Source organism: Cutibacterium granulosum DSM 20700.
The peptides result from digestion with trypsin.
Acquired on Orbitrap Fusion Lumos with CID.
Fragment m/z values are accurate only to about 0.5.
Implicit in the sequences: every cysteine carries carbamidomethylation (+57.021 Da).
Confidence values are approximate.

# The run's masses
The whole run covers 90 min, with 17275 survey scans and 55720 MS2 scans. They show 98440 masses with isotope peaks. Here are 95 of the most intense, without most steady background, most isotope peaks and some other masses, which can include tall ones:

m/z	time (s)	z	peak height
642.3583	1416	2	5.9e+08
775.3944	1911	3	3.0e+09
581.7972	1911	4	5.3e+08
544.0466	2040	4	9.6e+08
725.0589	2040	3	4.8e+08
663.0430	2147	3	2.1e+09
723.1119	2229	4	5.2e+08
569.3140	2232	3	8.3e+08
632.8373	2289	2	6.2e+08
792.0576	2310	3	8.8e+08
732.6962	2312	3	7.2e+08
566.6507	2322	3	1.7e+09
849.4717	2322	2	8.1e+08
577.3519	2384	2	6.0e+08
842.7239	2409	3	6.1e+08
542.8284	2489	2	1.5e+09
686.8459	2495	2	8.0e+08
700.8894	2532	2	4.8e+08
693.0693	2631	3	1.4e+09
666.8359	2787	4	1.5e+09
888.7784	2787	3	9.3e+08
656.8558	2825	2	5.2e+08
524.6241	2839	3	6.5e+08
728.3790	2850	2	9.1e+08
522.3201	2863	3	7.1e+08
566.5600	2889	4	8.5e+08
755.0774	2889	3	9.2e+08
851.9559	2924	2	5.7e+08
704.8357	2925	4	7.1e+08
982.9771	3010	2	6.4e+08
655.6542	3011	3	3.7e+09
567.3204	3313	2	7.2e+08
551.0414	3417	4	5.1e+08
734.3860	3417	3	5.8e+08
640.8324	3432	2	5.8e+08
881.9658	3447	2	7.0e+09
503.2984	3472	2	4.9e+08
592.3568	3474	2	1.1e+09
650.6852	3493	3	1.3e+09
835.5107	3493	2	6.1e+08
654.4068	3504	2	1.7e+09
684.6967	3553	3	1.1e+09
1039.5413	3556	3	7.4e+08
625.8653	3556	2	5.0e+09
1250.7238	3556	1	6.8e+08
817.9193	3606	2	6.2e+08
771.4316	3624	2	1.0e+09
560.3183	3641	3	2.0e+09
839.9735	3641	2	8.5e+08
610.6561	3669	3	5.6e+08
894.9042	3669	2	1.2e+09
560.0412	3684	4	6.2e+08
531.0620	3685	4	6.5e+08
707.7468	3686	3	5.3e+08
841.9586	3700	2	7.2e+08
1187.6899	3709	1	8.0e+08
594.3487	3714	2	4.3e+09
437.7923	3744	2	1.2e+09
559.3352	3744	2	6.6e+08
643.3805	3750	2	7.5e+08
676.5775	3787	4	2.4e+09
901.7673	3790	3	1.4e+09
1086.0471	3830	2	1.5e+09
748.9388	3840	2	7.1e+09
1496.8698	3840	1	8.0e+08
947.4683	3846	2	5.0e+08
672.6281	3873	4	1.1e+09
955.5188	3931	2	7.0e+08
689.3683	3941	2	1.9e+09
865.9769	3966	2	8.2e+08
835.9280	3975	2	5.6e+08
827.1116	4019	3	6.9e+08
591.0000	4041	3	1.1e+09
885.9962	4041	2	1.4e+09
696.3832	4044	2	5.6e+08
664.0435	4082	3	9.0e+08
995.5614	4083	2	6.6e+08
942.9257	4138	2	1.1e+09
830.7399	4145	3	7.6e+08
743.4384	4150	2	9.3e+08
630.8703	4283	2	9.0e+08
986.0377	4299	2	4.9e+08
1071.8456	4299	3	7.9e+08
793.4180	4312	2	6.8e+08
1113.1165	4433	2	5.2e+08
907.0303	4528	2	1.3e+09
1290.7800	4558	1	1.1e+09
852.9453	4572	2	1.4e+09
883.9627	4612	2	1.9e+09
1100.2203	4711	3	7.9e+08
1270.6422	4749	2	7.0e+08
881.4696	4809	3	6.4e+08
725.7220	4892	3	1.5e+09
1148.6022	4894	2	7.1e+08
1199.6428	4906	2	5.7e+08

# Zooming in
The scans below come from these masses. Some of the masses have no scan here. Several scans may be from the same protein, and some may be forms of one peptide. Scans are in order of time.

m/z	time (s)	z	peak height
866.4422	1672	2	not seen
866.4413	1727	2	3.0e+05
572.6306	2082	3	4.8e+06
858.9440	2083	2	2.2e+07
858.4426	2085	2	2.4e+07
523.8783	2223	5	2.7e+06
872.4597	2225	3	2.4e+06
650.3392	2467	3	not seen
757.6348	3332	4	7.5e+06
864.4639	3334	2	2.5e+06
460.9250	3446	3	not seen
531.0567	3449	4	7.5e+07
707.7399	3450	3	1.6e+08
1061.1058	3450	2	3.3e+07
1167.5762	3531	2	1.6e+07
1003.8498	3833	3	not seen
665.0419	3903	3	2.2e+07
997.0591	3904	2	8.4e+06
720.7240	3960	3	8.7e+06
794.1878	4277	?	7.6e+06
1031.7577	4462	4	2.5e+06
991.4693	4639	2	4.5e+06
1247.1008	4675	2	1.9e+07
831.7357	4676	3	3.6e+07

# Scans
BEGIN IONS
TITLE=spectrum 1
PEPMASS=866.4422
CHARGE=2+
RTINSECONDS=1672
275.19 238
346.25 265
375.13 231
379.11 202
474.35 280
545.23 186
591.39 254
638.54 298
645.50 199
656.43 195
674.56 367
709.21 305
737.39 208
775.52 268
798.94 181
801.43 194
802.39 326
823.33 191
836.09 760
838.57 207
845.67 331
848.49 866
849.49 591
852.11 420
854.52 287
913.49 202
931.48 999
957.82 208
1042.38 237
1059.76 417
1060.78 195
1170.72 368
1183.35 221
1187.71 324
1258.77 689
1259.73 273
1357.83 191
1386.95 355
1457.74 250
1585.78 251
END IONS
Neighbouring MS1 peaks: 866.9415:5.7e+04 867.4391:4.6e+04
Fragment matches:
y2 +QK	275.19
y3 +A	346.25
y6 +EGL	645.50
y9 +ASQ	931.48
y10 +Q	1059.76
y11 +Q	1187.71
y12 +A	1258.77
y13 +V	1357.83
b4	375.13
b5 +V	474.35
b6 +A	545.23
b8 +QQ	801.43
b14	1386.95
b15 +A	1457.74
b16 +Q	1585.78
y9-H2O	913.49
b7-NH3	656.43
b9-H2O	854.52
y10 M+1	1060.78
y12 M+1	1259.73
Proposed peptides: {"VGM[Oxidation]AVAQQASQEGLAQK": "confident, 99%"}
Source protein: Malolactic enzyme (L860_04915, A0A9X5R198)

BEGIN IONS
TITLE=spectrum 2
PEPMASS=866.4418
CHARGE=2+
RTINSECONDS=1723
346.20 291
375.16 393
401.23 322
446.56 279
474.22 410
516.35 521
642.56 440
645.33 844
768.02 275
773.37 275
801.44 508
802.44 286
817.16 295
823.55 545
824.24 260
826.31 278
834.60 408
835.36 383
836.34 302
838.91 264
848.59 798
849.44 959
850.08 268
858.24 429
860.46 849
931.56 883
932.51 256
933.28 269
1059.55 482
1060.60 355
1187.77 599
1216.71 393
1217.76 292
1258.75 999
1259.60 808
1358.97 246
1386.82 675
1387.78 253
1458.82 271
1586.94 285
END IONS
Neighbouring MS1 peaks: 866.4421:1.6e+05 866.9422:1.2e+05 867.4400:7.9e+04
The same precursor as scan 1. Recurring here: that scan's b8, b14, y3, y6, y9, y10, y11 and y12.
Fragment matches:
y3 +AQK	346.20
y5 +GL	516.35
y6 +E	645.33
y7 +Q	773.37
y8 +S	860.46
y9 +A	931.56
y10 +Q	1059.55
y11 +Q	1187.77
y12 +A	1258.75
y16^2	817.16
b4	375.16
b5 +V	474.22
b8 +AQQ	801.44
b12	1216.71
b14 +GL	1386.82
b8 M+1	802.44
y9 M+1	932.51
y10 M+1	1060.60
b12 M+1	1217.76
y12 M+1	1259.60
b14 M+1	1387.78
Proposed peptides: {"VGM[Oxidation]AVAQQASQEGLAQK": "confident, 99%"}
Source protein: Malolactic enzyme (L860_04915, A0A9X5R198)

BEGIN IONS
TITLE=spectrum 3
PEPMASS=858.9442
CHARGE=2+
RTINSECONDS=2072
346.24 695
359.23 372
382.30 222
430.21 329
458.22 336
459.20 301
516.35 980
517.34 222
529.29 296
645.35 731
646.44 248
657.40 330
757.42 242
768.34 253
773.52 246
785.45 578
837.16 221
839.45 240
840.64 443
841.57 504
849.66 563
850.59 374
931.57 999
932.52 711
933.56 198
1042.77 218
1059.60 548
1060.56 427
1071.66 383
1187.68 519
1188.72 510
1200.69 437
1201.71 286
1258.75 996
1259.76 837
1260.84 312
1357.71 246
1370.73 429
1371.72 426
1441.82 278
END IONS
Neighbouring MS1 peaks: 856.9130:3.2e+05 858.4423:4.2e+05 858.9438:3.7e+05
Fragment matches:
y3 +AQK	346.24
y5 +GL	516.35
y6 +E	645.35
y7 +Q	773.52
y9 +AS	931.57
y10 +Q	1059.60
y11 +Q	1187.68
y12 +A	1258.75
y13 +V	1357.71
b4	359.23
b5 +V	458.22
b6 +A	529.29
b7 +Q	657.40
b8 +Q	785.45
b11 +ASQ	1071.66
b12 +E	1200.69
b14 +GL	1370.73
b15 +A	1441.82
b8-NH3	768.34
b9-NH3	839.45
a8	757.42
precursor-H2O^2	849.66
y5 M+1	517.34
y6 M+1	646.44
y9 M+1	932.52
y10 M+1	1060.56
b12 M+1	1201.71
y12 M+1	1259.76
b14 M+1	1371.72
Proposed peptides: {"VGMAVAQQASQEGLAQK via the M+1 peak": "confident, 99%"}
Source protein: Malolactic enzyme (L860_04915, A0A9X5R198)

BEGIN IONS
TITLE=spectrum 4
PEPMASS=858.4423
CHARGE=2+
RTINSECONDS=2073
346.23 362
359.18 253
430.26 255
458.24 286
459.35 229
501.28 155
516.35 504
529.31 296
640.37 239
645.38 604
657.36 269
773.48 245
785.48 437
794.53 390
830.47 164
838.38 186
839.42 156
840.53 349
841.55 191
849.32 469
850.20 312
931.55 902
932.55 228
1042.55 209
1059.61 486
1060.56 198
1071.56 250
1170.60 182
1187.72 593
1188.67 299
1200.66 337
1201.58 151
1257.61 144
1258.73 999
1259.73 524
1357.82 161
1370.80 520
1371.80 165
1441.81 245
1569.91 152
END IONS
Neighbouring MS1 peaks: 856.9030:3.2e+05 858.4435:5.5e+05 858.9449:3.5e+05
Relative to scan 2, the neutral mass is about 16.00 Da lighter. Recurring here: scan 2's y3, y5, y6, y7, y9, y10, y11 and y12. Shifted by that mass: that scan's b4 to 359.18, b5 to 458.24, b8 to 785.48, b12 to 1200.66, b14 to 1370.80.
Fragment matches:
y3 +AQK	346.23
y4 +L	459.35
y5 +G	516.35
y6 +E	645.38
y7 +Q	773.48
y9 +AS	931.55
y10 +Q	1059.61
y11 +Q	1187.72
y12 +A	1258.73
y13 +V	1357.82
b4	359.18
b5 +V	458.24
b6 +A	529.31
b7 +Q	657.36
b8 +Q	785.48
b11 +ASQ	1071.56
b12 +E	1200.66
b13 +G	1257.61
b14 +L	1370.80
b15 +A	1441.81
b16 +Q	1569.91
y10-NH3	1042.55
y11-NH3	1170.60
b7-NH3	640.37
b9-H2O	838.38
a5	430.26
a6	501.28
precursor-H2O^2	849.32
y9 M+1	932.55
y10 M+1	1060.56
y11 M+1	1188.67
b12 M+1	1201.58
y12 M+1	1259.73
b14 M+1	1371.80
Proposed peptides: {"VGMAVAQQASQEGLAQK": "confident, 99%"}
Source protein: Malolactic enzyme (L860_04915, A0A9X5R198)

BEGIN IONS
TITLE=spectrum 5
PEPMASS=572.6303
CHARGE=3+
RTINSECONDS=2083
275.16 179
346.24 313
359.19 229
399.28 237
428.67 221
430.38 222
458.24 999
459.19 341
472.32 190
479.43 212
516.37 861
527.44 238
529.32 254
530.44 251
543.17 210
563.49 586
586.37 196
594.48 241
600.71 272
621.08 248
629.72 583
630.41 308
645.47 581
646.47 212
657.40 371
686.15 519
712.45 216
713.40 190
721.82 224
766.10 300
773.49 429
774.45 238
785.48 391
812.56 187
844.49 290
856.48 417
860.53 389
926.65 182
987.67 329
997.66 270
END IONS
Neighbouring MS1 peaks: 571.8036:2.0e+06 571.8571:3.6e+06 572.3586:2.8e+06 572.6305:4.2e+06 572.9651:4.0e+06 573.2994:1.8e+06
Same neutral mass as scan 4, at another charge and at about the same time. The peaks in common include scan 4's b4, b5, b6, b7, y3, y5, y6 and y7.
Fragment matches:
y2 +QK	275.16
y3 +A	346.24
y5 +GL	516.37
y6 +E	645.47
y7 +Q	773.49
y8 +S	860.53
y11^2 +QQA	594.48
b4	359.19
b5 +V	458.24
b6 +A	529.32
b7 +Q	657.40
b9 +QA	856.48
b9^2	428.67
b10^2 +S	472.32
b12^2 +QE	600.71
b14^2 +GL	686.15
b15^2 +A	721.82
b11-H2O^2	527.44
b15-H2O^2	712.45
b13^2 or y12^2	629.72
b8 or b16^2	785.48
b5 M+1	459.19
y6 M+1	646.47
y7 M+1	774.45
Proposed peptides: {"VGMAVAQQASQEGLAQK": "confident, 99%"}
Source protein: Malolactic enzyme (L860_04915, A0A9X5R198)

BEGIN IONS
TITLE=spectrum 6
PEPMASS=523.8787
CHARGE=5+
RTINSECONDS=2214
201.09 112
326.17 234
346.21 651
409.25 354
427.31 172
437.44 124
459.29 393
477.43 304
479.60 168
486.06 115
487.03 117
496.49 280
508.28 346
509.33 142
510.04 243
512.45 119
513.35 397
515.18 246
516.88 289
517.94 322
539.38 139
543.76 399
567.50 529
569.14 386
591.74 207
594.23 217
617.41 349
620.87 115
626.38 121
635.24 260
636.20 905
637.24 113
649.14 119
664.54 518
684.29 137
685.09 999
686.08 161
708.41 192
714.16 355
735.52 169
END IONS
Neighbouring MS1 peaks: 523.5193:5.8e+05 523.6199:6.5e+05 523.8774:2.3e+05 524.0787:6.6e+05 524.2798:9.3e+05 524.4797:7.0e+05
Fragment matches:
y3 +AQK	346.21
y4 +I	459.29
y6 +SA	617.41
y8^2 +IS	409.25
y14^3	496.49
b3-H2O	326.17
b4-H2O	427.31
Proposed peptides: {"ELTTVYHEGVPGHHLQISSAIAQK": "fairly confident, 90%"}
Source protein: DUF885 domain-containing protein (H641_05118, U1EYR5)

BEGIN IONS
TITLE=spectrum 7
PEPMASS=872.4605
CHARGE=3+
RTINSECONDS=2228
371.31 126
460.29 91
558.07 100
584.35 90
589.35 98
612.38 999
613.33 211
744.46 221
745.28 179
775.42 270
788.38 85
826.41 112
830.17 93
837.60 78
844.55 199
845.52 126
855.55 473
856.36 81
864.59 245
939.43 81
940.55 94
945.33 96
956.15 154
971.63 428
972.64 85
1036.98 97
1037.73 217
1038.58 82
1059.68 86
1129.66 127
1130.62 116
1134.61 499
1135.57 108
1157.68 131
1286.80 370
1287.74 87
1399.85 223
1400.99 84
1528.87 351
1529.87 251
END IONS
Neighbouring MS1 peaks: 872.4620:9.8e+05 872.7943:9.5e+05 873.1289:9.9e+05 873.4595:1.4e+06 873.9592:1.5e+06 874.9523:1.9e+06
Fragment matches:
y19^2	1036.98
b7	844.55
b10 +EGV	1129.66
b7-H2O	826.41
y9 or a8	945.33
b7 M+1	845.52
Proposed peptides: {"ELTTVYHEGVPGHHLQISSAIAQK": "fairly confident, 90%"}
Source protein: DUF885 domain-containing protein (H641_05118, U1EYR5)

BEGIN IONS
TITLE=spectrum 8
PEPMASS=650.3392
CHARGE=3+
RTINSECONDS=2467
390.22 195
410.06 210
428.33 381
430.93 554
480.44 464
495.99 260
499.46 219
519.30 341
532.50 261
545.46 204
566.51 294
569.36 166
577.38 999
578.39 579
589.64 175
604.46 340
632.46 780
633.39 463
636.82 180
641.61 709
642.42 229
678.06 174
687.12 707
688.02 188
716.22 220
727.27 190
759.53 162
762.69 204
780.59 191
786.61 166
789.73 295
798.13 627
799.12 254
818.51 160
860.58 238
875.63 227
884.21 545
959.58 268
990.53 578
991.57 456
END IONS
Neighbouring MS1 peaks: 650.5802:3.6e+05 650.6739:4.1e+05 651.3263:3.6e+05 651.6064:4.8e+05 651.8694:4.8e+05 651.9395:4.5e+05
Fragment matches:
y3 +SQR	390.22
y4 +E	519.30
y5 +L	632.46
y6 +W	818.51
y6^2	410.06
y7 +G	875.63
y8 +N[Deamidated]	990.53
y8^2	495.99
y9^2 +V	545.46
y12^2 +PDA	687.12
b5	577.38
b8 +PDA	860.58
b8^2	430.93
b9 +V	959.58
b9^2	480.44
b11^2 +N[Deamidated]G	566.51
b13^2 +WL	716.22
b14^2 +E	780.59
y12-H2O^2	678.06
y8 M+1	991.57
Proposed peptides: {"RLHAVPDAVN[Deamidated]GWLESQR": "confident, 98%"}
Source protein: DUF885 domain-containing protein (H641_05118, U1EYR5)

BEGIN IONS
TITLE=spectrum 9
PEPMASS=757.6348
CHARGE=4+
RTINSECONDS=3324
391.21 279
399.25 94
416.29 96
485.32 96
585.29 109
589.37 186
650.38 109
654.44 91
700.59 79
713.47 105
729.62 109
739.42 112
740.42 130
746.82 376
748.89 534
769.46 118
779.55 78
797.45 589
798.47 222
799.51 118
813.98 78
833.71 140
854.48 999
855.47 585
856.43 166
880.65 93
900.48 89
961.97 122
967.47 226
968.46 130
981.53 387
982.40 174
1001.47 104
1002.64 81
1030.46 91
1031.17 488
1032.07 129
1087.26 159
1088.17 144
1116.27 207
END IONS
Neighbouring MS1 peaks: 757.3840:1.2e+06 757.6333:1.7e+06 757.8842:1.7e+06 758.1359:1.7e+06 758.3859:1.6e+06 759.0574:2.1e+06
Fragment matches: none
Proposed peptides: unassigned

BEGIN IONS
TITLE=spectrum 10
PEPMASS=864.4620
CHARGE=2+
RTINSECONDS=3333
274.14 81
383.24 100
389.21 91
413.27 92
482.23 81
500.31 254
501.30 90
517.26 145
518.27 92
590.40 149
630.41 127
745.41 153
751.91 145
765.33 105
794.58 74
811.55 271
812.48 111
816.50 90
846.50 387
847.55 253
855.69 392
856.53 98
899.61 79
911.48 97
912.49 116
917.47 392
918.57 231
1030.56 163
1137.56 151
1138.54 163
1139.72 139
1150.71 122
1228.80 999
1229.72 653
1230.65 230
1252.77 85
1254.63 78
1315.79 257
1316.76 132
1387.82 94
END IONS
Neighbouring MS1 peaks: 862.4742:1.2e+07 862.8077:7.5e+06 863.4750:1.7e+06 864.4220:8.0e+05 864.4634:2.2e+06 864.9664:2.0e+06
Fragment matches:
y2 +VR	274.14
y3 +D	389.21
y5 +GA	517.26
y6 +L	630.41
y7 +D	745.41
y8 +T	846.50
y9 +A	917.47
y10 +L	1030.56
y12 +PT	1228.80
y13 +S	1315.79
b4	413.27
b5 +S	500.31
b8 +PTL	811.55
y9-H2O	899.61
b5-H2O	482.23
b8-NH3	794.58
precursor-H2O^2	855.69
b5 M+1	501.30
b8 M+1	812.48
y8 M+1	847.55
y9 M+1	918.57
y12 M+1	1229.72
y13 M+1	1316.76
Proposed peptides: {"LVEASPTLATDLGADVR": "confident, 99%"}
Source protein: DUF885 domain-containing protein (H641_05118, U1EYR5)

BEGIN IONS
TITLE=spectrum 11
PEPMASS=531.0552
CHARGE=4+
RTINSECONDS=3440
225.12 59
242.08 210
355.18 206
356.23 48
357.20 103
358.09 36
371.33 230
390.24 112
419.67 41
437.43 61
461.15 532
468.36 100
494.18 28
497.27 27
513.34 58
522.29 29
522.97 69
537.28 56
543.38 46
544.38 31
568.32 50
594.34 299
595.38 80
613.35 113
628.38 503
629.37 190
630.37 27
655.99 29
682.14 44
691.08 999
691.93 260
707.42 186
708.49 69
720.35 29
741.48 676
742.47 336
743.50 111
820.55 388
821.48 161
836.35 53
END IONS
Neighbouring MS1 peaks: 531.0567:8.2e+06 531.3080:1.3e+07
Fragment matches:
y5	543.38
y12^2	691.08
y12^3	461.15
b2 +KL	242.08
b6	628.38
b7 +L	741.48
b7^2	371.33
b2-NH3	225.12
b5-H2O	497.27
b8-H2O	820.55
b9-H2O^2	468.36
b6 M+1	629.37
b7 M+1	742.47
b8-H2O M+1	821.48
Proposed peptides: {"KLGESLLPDIDQLRPISAR": "fairly confident, 90%"}
Source protein: Malolactic enzyme (L860_04915, A0A9X5R198)

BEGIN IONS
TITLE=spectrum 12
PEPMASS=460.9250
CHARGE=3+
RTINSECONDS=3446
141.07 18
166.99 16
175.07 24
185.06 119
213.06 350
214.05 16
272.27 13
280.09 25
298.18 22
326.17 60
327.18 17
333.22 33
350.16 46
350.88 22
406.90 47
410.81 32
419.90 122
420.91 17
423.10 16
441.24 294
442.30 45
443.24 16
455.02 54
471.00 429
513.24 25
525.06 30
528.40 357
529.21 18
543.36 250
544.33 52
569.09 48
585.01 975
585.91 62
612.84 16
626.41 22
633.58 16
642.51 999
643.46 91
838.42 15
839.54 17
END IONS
Fragment matches:
y1 +R	175.07
y3 +SA	333.22
y5 +PI	543.36
y6^2 +R	350.16
y7^2 +L	406.90
y8^2 +Q	471.00
y9^2 +D	528.40
y10^2 +I	585.01
y11^2 +D	642.51
b2 +PD	213.06
b3 +I	326.17
b4 +D	441.24
b7 +QLR	838.42
b7^2	419.90
b9^2 +PI	525.06
b7-H2O^2	410.81
a2	185.06
a3	298.18
precursor-H2O^3	455.02
b4 M+1	442.30
y5 M+1	544.33
Proposed peptides: {"PDIDQLRPISAR": "confident, 99%"}
Source protein: Malolactic enzyme (L860_04915, A0A9X5R198)

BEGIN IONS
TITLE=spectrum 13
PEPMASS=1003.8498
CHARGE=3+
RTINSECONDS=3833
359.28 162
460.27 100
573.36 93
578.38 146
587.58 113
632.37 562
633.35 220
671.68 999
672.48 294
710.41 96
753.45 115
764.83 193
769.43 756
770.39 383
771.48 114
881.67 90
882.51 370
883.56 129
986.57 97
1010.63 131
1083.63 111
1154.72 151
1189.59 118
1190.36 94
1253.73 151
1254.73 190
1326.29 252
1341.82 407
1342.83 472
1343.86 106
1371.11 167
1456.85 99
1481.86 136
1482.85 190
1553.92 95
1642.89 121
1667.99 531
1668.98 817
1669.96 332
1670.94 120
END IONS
Fragment matches:
y3 +ALR	359.28
y6 +GTD	632.37
y7 +H	769.43
y8 +I	882.51
y9 +Q	1010.63
y10^2 +Y	587.58
y12 +PA	1341.82
y12^2	671.68
y13 +D	1456.85
y14^2 +A	764.83
y15 +D	1642.89
y20^3	710.41
y21^3 +E	753.45
b11	1083.63
b12 +A	1154.72
b13 +V	1253.73
b15 +LD	1481.86
b17 +AD	1667.99
b23^2	1189.59
b9 or y26^3	881.67
y6 M+1	633.35
y7 M+1	770.39
y8 M+1	883.56
Proposed peptides: {"IRPGASVAEAMAVLDADPAYQIHGTDALR via the M+1 peak": "leaning, 75%", "IRPGASVAEAMAVLDADPAYQ[Deamidated]IHGTDALR": "doubtful, 5%"}
Source protein: DUF885 domain-containing protein (H641_05118, U1EYR5)

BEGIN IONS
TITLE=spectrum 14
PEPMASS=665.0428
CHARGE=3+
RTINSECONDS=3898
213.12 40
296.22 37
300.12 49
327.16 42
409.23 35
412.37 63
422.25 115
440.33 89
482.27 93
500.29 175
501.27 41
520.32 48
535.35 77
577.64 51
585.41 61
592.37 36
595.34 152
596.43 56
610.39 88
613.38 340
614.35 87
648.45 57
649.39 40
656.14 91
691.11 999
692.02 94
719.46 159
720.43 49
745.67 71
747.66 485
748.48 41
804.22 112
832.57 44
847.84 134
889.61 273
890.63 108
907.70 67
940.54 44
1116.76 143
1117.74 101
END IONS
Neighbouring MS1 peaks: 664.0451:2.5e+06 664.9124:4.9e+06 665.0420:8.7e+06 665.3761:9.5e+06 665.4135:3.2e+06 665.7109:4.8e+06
Relative to scan 11, this peptide measures about 128.09 Da lighter. Recurring here: that scan's y12^2. Moved by the same mass: scan 11's b6 to 500.29 (b5 here), b7 to 613.38 (b6 here).
Fragment matches:
y12^2	691.11
y13^2 +L	747.66
y14^2 +L	804.22
y15^2 +S	847.84
b3 +LGE	300.12
b5 +SL	500.29
b6 +L	613.38
b5-H2O	482.27
b6-H2O	595.34
b5 M+1	501.27
b6-H2O M+1	596.43
b6 M+1	614.35
Proposed peptides: {"LGESLLPDIDQLRPISAR": "fairly confident, 90%"}
Source protein: Malolactic enzyme (L860_04915, A0A9X5R198)

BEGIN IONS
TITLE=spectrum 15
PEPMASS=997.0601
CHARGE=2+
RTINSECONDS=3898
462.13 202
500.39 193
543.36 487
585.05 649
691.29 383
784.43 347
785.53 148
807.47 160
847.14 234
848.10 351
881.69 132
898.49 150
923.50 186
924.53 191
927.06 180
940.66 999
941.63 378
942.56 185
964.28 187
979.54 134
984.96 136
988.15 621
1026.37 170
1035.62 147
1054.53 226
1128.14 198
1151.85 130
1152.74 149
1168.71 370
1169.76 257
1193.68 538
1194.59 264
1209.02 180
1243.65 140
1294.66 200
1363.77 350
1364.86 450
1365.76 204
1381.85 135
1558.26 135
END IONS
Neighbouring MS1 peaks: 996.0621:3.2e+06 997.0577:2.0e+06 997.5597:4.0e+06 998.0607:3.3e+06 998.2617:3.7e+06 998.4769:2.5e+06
Relative to scan 11, this peptide measures about 128.09 Da lighter. The peaks in common include that scan's y5 and y12^2. Shifted by that mass: that scan's b6 to 500.39 (b5 here).
Fragment matches:
y5	543.36
y8 +QLR	940.66
y10 +ID	1168.71
y10^2	585.05
y12^2 +PD	691.29
b5	500.39
b12	1294.66
y8-NH3	923.50
b8-H2O	807.47
b10-H2O	1035.62
precursor-H2O^2	988.15
y8 M+1	941.63
y10 M+1	1169.76
Proposed peptides: {"LGESLLPDIDQLRPISAR": "fairly confident, 90%"}
Source protein: Malolactic enzyme (L860_04915, A0A9X5R198)

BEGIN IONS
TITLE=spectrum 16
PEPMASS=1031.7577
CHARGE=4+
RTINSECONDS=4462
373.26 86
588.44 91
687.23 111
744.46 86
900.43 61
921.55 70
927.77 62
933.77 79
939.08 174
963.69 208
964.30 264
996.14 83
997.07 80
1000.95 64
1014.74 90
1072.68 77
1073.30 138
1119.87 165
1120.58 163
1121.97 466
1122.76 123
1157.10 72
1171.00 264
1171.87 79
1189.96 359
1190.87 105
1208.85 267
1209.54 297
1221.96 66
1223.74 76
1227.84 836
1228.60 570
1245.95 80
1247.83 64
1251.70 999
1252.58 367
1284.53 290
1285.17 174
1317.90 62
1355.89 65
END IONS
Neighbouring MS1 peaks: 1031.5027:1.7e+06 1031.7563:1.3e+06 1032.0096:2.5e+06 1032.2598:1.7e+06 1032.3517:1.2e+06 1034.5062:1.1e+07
Fragment matches:
y6	588.44
y13^2	687.23
y28^3	996.14
b3 +SWV	373.26
b11-H2O	1120.58
b12-NH3	1284.53
y14^2 or b8-H2O	744.46
Proposed peptides: {"SWVAGGGFFDNYLANATTDHAELPTDIKDELADGITVAK via the M+1 peak": "tentative, 55%"}
Source protein: DUF885 domain-containing protein (H641_05118, U1EYR5), if the peptide is right

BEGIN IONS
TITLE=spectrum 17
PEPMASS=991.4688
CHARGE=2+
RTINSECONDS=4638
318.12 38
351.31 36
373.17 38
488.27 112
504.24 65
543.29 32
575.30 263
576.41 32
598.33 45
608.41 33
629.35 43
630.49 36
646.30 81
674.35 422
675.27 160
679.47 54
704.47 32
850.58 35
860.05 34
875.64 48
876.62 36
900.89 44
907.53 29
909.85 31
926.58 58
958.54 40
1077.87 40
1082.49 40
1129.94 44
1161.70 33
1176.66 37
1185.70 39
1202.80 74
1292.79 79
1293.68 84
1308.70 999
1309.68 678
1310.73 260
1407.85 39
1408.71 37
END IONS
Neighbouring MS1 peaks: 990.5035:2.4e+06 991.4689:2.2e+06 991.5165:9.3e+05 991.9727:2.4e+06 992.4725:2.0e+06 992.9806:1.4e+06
Fragment matches:
y7	926.58
y9 +GV	1082.49
y11 +PE	1308.70
y12 +V	1407.85
y12^2	704.47
b2 +MW	318.12
b3 +W	504.24
b4 +A	575.30
b5 +V	674.35
a5	646.30
b4 M+1	576.41
b5 M+1	675.27
y11 M+1	1309.68
y12 M+1	1408.71
Proposed peptides: {"MWWAVPEGVTDFTTWR": "fairly confident, 90%"}
Source protein: DUF885 domain-containing protein (H641_05118, U1EYR5)

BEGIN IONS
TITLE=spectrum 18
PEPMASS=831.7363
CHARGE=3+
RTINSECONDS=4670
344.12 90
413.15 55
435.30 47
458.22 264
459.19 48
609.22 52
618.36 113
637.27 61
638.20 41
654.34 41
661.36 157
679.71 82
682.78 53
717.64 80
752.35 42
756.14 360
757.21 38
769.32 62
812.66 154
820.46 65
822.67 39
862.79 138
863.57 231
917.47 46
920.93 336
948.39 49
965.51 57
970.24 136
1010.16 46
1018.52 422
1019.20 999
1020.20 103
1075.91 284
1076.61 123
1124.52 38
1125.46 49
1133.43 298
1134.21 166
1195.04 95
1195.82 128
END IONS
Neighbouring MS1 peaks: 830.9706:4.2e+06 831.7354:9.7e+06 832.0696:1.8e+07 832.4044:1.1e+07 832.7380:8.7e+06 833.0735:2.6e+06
Fragment matches:
y3 +YPR	435.30
y5 +PE	661.36
y9^2	618.36
y10^2 +Q	682.78
y11^2 +F	756.14
y12^2 +I	812.66
y13^2 +T	862.79
y14^2 +D	920.93
y15^2 +V	970.24
y16^2 +P	1018.52
y17^2 +N	1075.91
y17^3	717.64
y18^2 +D	1133.43
b3 +DLD	344.12
b4 +N	458.22
b6 +PV	654.34
b7 +D	769.32
b6-NH3	637.27
b7-NH3	752.35
b4 M+1	459.19
Proposed peptides: {"DLDNPVDTIFQTMWRPEYPR": "confident, 99%"}
Source protein: Malolactic enzyme (L860_04915, A0A9X5R198)

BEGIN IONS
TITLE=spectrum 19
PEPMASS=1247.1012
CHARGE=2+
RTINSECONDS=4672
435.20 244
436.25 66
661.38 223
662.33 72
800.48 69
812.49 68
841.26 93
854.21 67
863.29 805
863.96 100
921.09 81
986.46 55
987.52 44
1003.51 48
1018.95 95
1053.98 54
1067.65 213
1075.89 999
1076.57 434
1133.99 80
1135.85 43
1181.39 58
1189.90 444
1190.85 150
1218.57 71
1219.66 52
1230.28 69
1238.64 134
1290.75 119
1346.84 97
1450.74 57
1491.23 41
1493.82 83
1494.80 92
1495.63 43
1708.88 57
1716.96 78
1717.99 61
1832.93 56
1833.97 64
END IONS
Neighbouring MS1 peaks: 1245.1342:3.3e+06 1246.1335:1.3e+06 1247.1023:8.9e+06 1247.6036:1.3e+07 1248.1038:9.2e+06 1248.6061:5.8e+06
The same neutral mass as scan 18, in a different charge state and at about the same time. Shared peaks include that scan's y3, y5, y12^2, y13^2, y16^2 and y17^2.
Fragment matches:
y3 +YPR	435.20
y5 +PE	661.38
y7 +WR	1003.51
y12^2	812.49
y13^2 +T	863.29
y16^2 +PVD	1018.95
y17^2 +N	1075.89
y19^2 +LD	1189.90
b15	1832.93
y6-NH3	800.48
y7-NH3	986.46
y9-NH3	1218.57
y11-NH3	1493.82
y3 M+1	436.25
y5 M+1	662.33
y7-NH3 M+1	987.52
y9-NH3 M+1	1219.66
y11-NH3 M+1	1494.80
b15 M+1	1833.97
Proposed peptides: {"DLDNPVDTIFQTMWRPEYPR": "fairly confident, 90%"}
Source protein: Malolactic enzyme (L860_04915, A0A9X5R198)

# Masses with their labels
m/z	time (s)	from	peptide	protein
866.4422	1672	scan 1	VGM[Oxidation]AVAQQASQEGLAQK	Malolactic enzyme (A0A9X5R198)
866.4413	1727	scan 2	VGM[Oxidation]AVAQQASQEGLAQK	Malolactic enzyme (A0A9X5R198)
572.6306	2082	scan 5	VGMAVAQQASQEGLAQK	Malolactic enzyme (A0A9X5R198)
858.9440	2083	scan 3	VGMAVAQQASQEGLAQK via the M+1 peak	Malolactic enzyme (A0A9X5R198)
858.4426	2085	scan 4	VGMAVAQQASQEGLAQK	Malolactic enzyme (A0A9X5R198)
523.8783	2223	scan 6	ELTTVYHEGVPGHHLQISSAIAQK	DUF885 domain-containing protein (U1EYR5)
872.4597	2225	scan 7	ELTTVYHEGVPGHHLQISSAIAQK	DUF885 domain-containing protein (U1EYR5)
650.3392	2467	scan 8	RLHAVPDAVN[Deamidated]GWLESQR	DUF885 domain-containing protein (U1EYR5)
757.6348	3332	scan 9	not assigned	-
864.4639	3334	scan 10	LVEASPTLATDLGADVR	DUF885 domain-containing protein (U1EYR5)
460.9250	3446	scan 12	PDIDQLRPISAR	Malolactic enzyme (A0A9X5R198)
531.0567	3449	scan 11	KLGESLLPDIDQLRPISAR	Malolactic enzyme (A0A9X5R198)
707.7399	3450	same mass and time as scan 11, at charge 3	KLGESLLPDIDQLRPISAR	Malolactic enzyme (A0A9X5R198)
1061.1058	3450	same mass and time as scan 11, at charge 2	KLGESLLPDIDQLRPISAR	Malolactic enzyme (A0A9X5R198)
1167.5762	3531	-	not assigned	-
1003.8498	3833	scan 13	IRPGASVAEAMAVLDADPAYQIHGTDALR via the M+1 peak (modification uncertain)	DUF885 domain-containing protein (U1EYR5)
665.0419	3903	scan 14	LGESLLPDIDQLRPISAR	Malolactic enzyme (A0A9X5R198)
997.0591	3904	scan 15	LGESLLPDIDQLRPISAR	Malolactic enzyme (A0A9X5R198)
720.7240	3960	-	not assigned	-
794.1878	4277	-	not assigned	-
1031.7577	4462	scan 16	SWVAGGGFFDNYLANATTDHAELPTDIKDELADGITVAK via the M+1 peak (uncertain)	DUF885 domain-containing protein (U1EYR5), if the peptide is right
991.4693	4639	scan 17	MWWAVPEGVTDFTTWR	DUF885 domain-containing protein (U1EYR5)
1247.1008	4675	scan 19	DLDNPVDTIFQTMWRPEYPR	Malolactic enzyme (A0A9X5R198)
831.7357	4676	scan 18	DLDNPVDTIFQTMWRPEYPR	Malolactic enzyme (A0A9X5R198)

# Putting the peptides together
- Scans 1, 2, 3, 4, 5, 11, 12, 14, 15, 18 and 19: 5 peptides of Malolactic enzyme (L860_04915, A0A9X5R198). These scans cover residues 509-564 of its 568 residues.
- Scans 6, 7, 8, 10, 13 and 17: 5 peptides of DUF885 domain-containing protein (H641_05118, U1EYR5). These scans cover residues 28-44, 138-154, 283-311 and 366-405 of its 569 residues. Scan 16 may belong here too.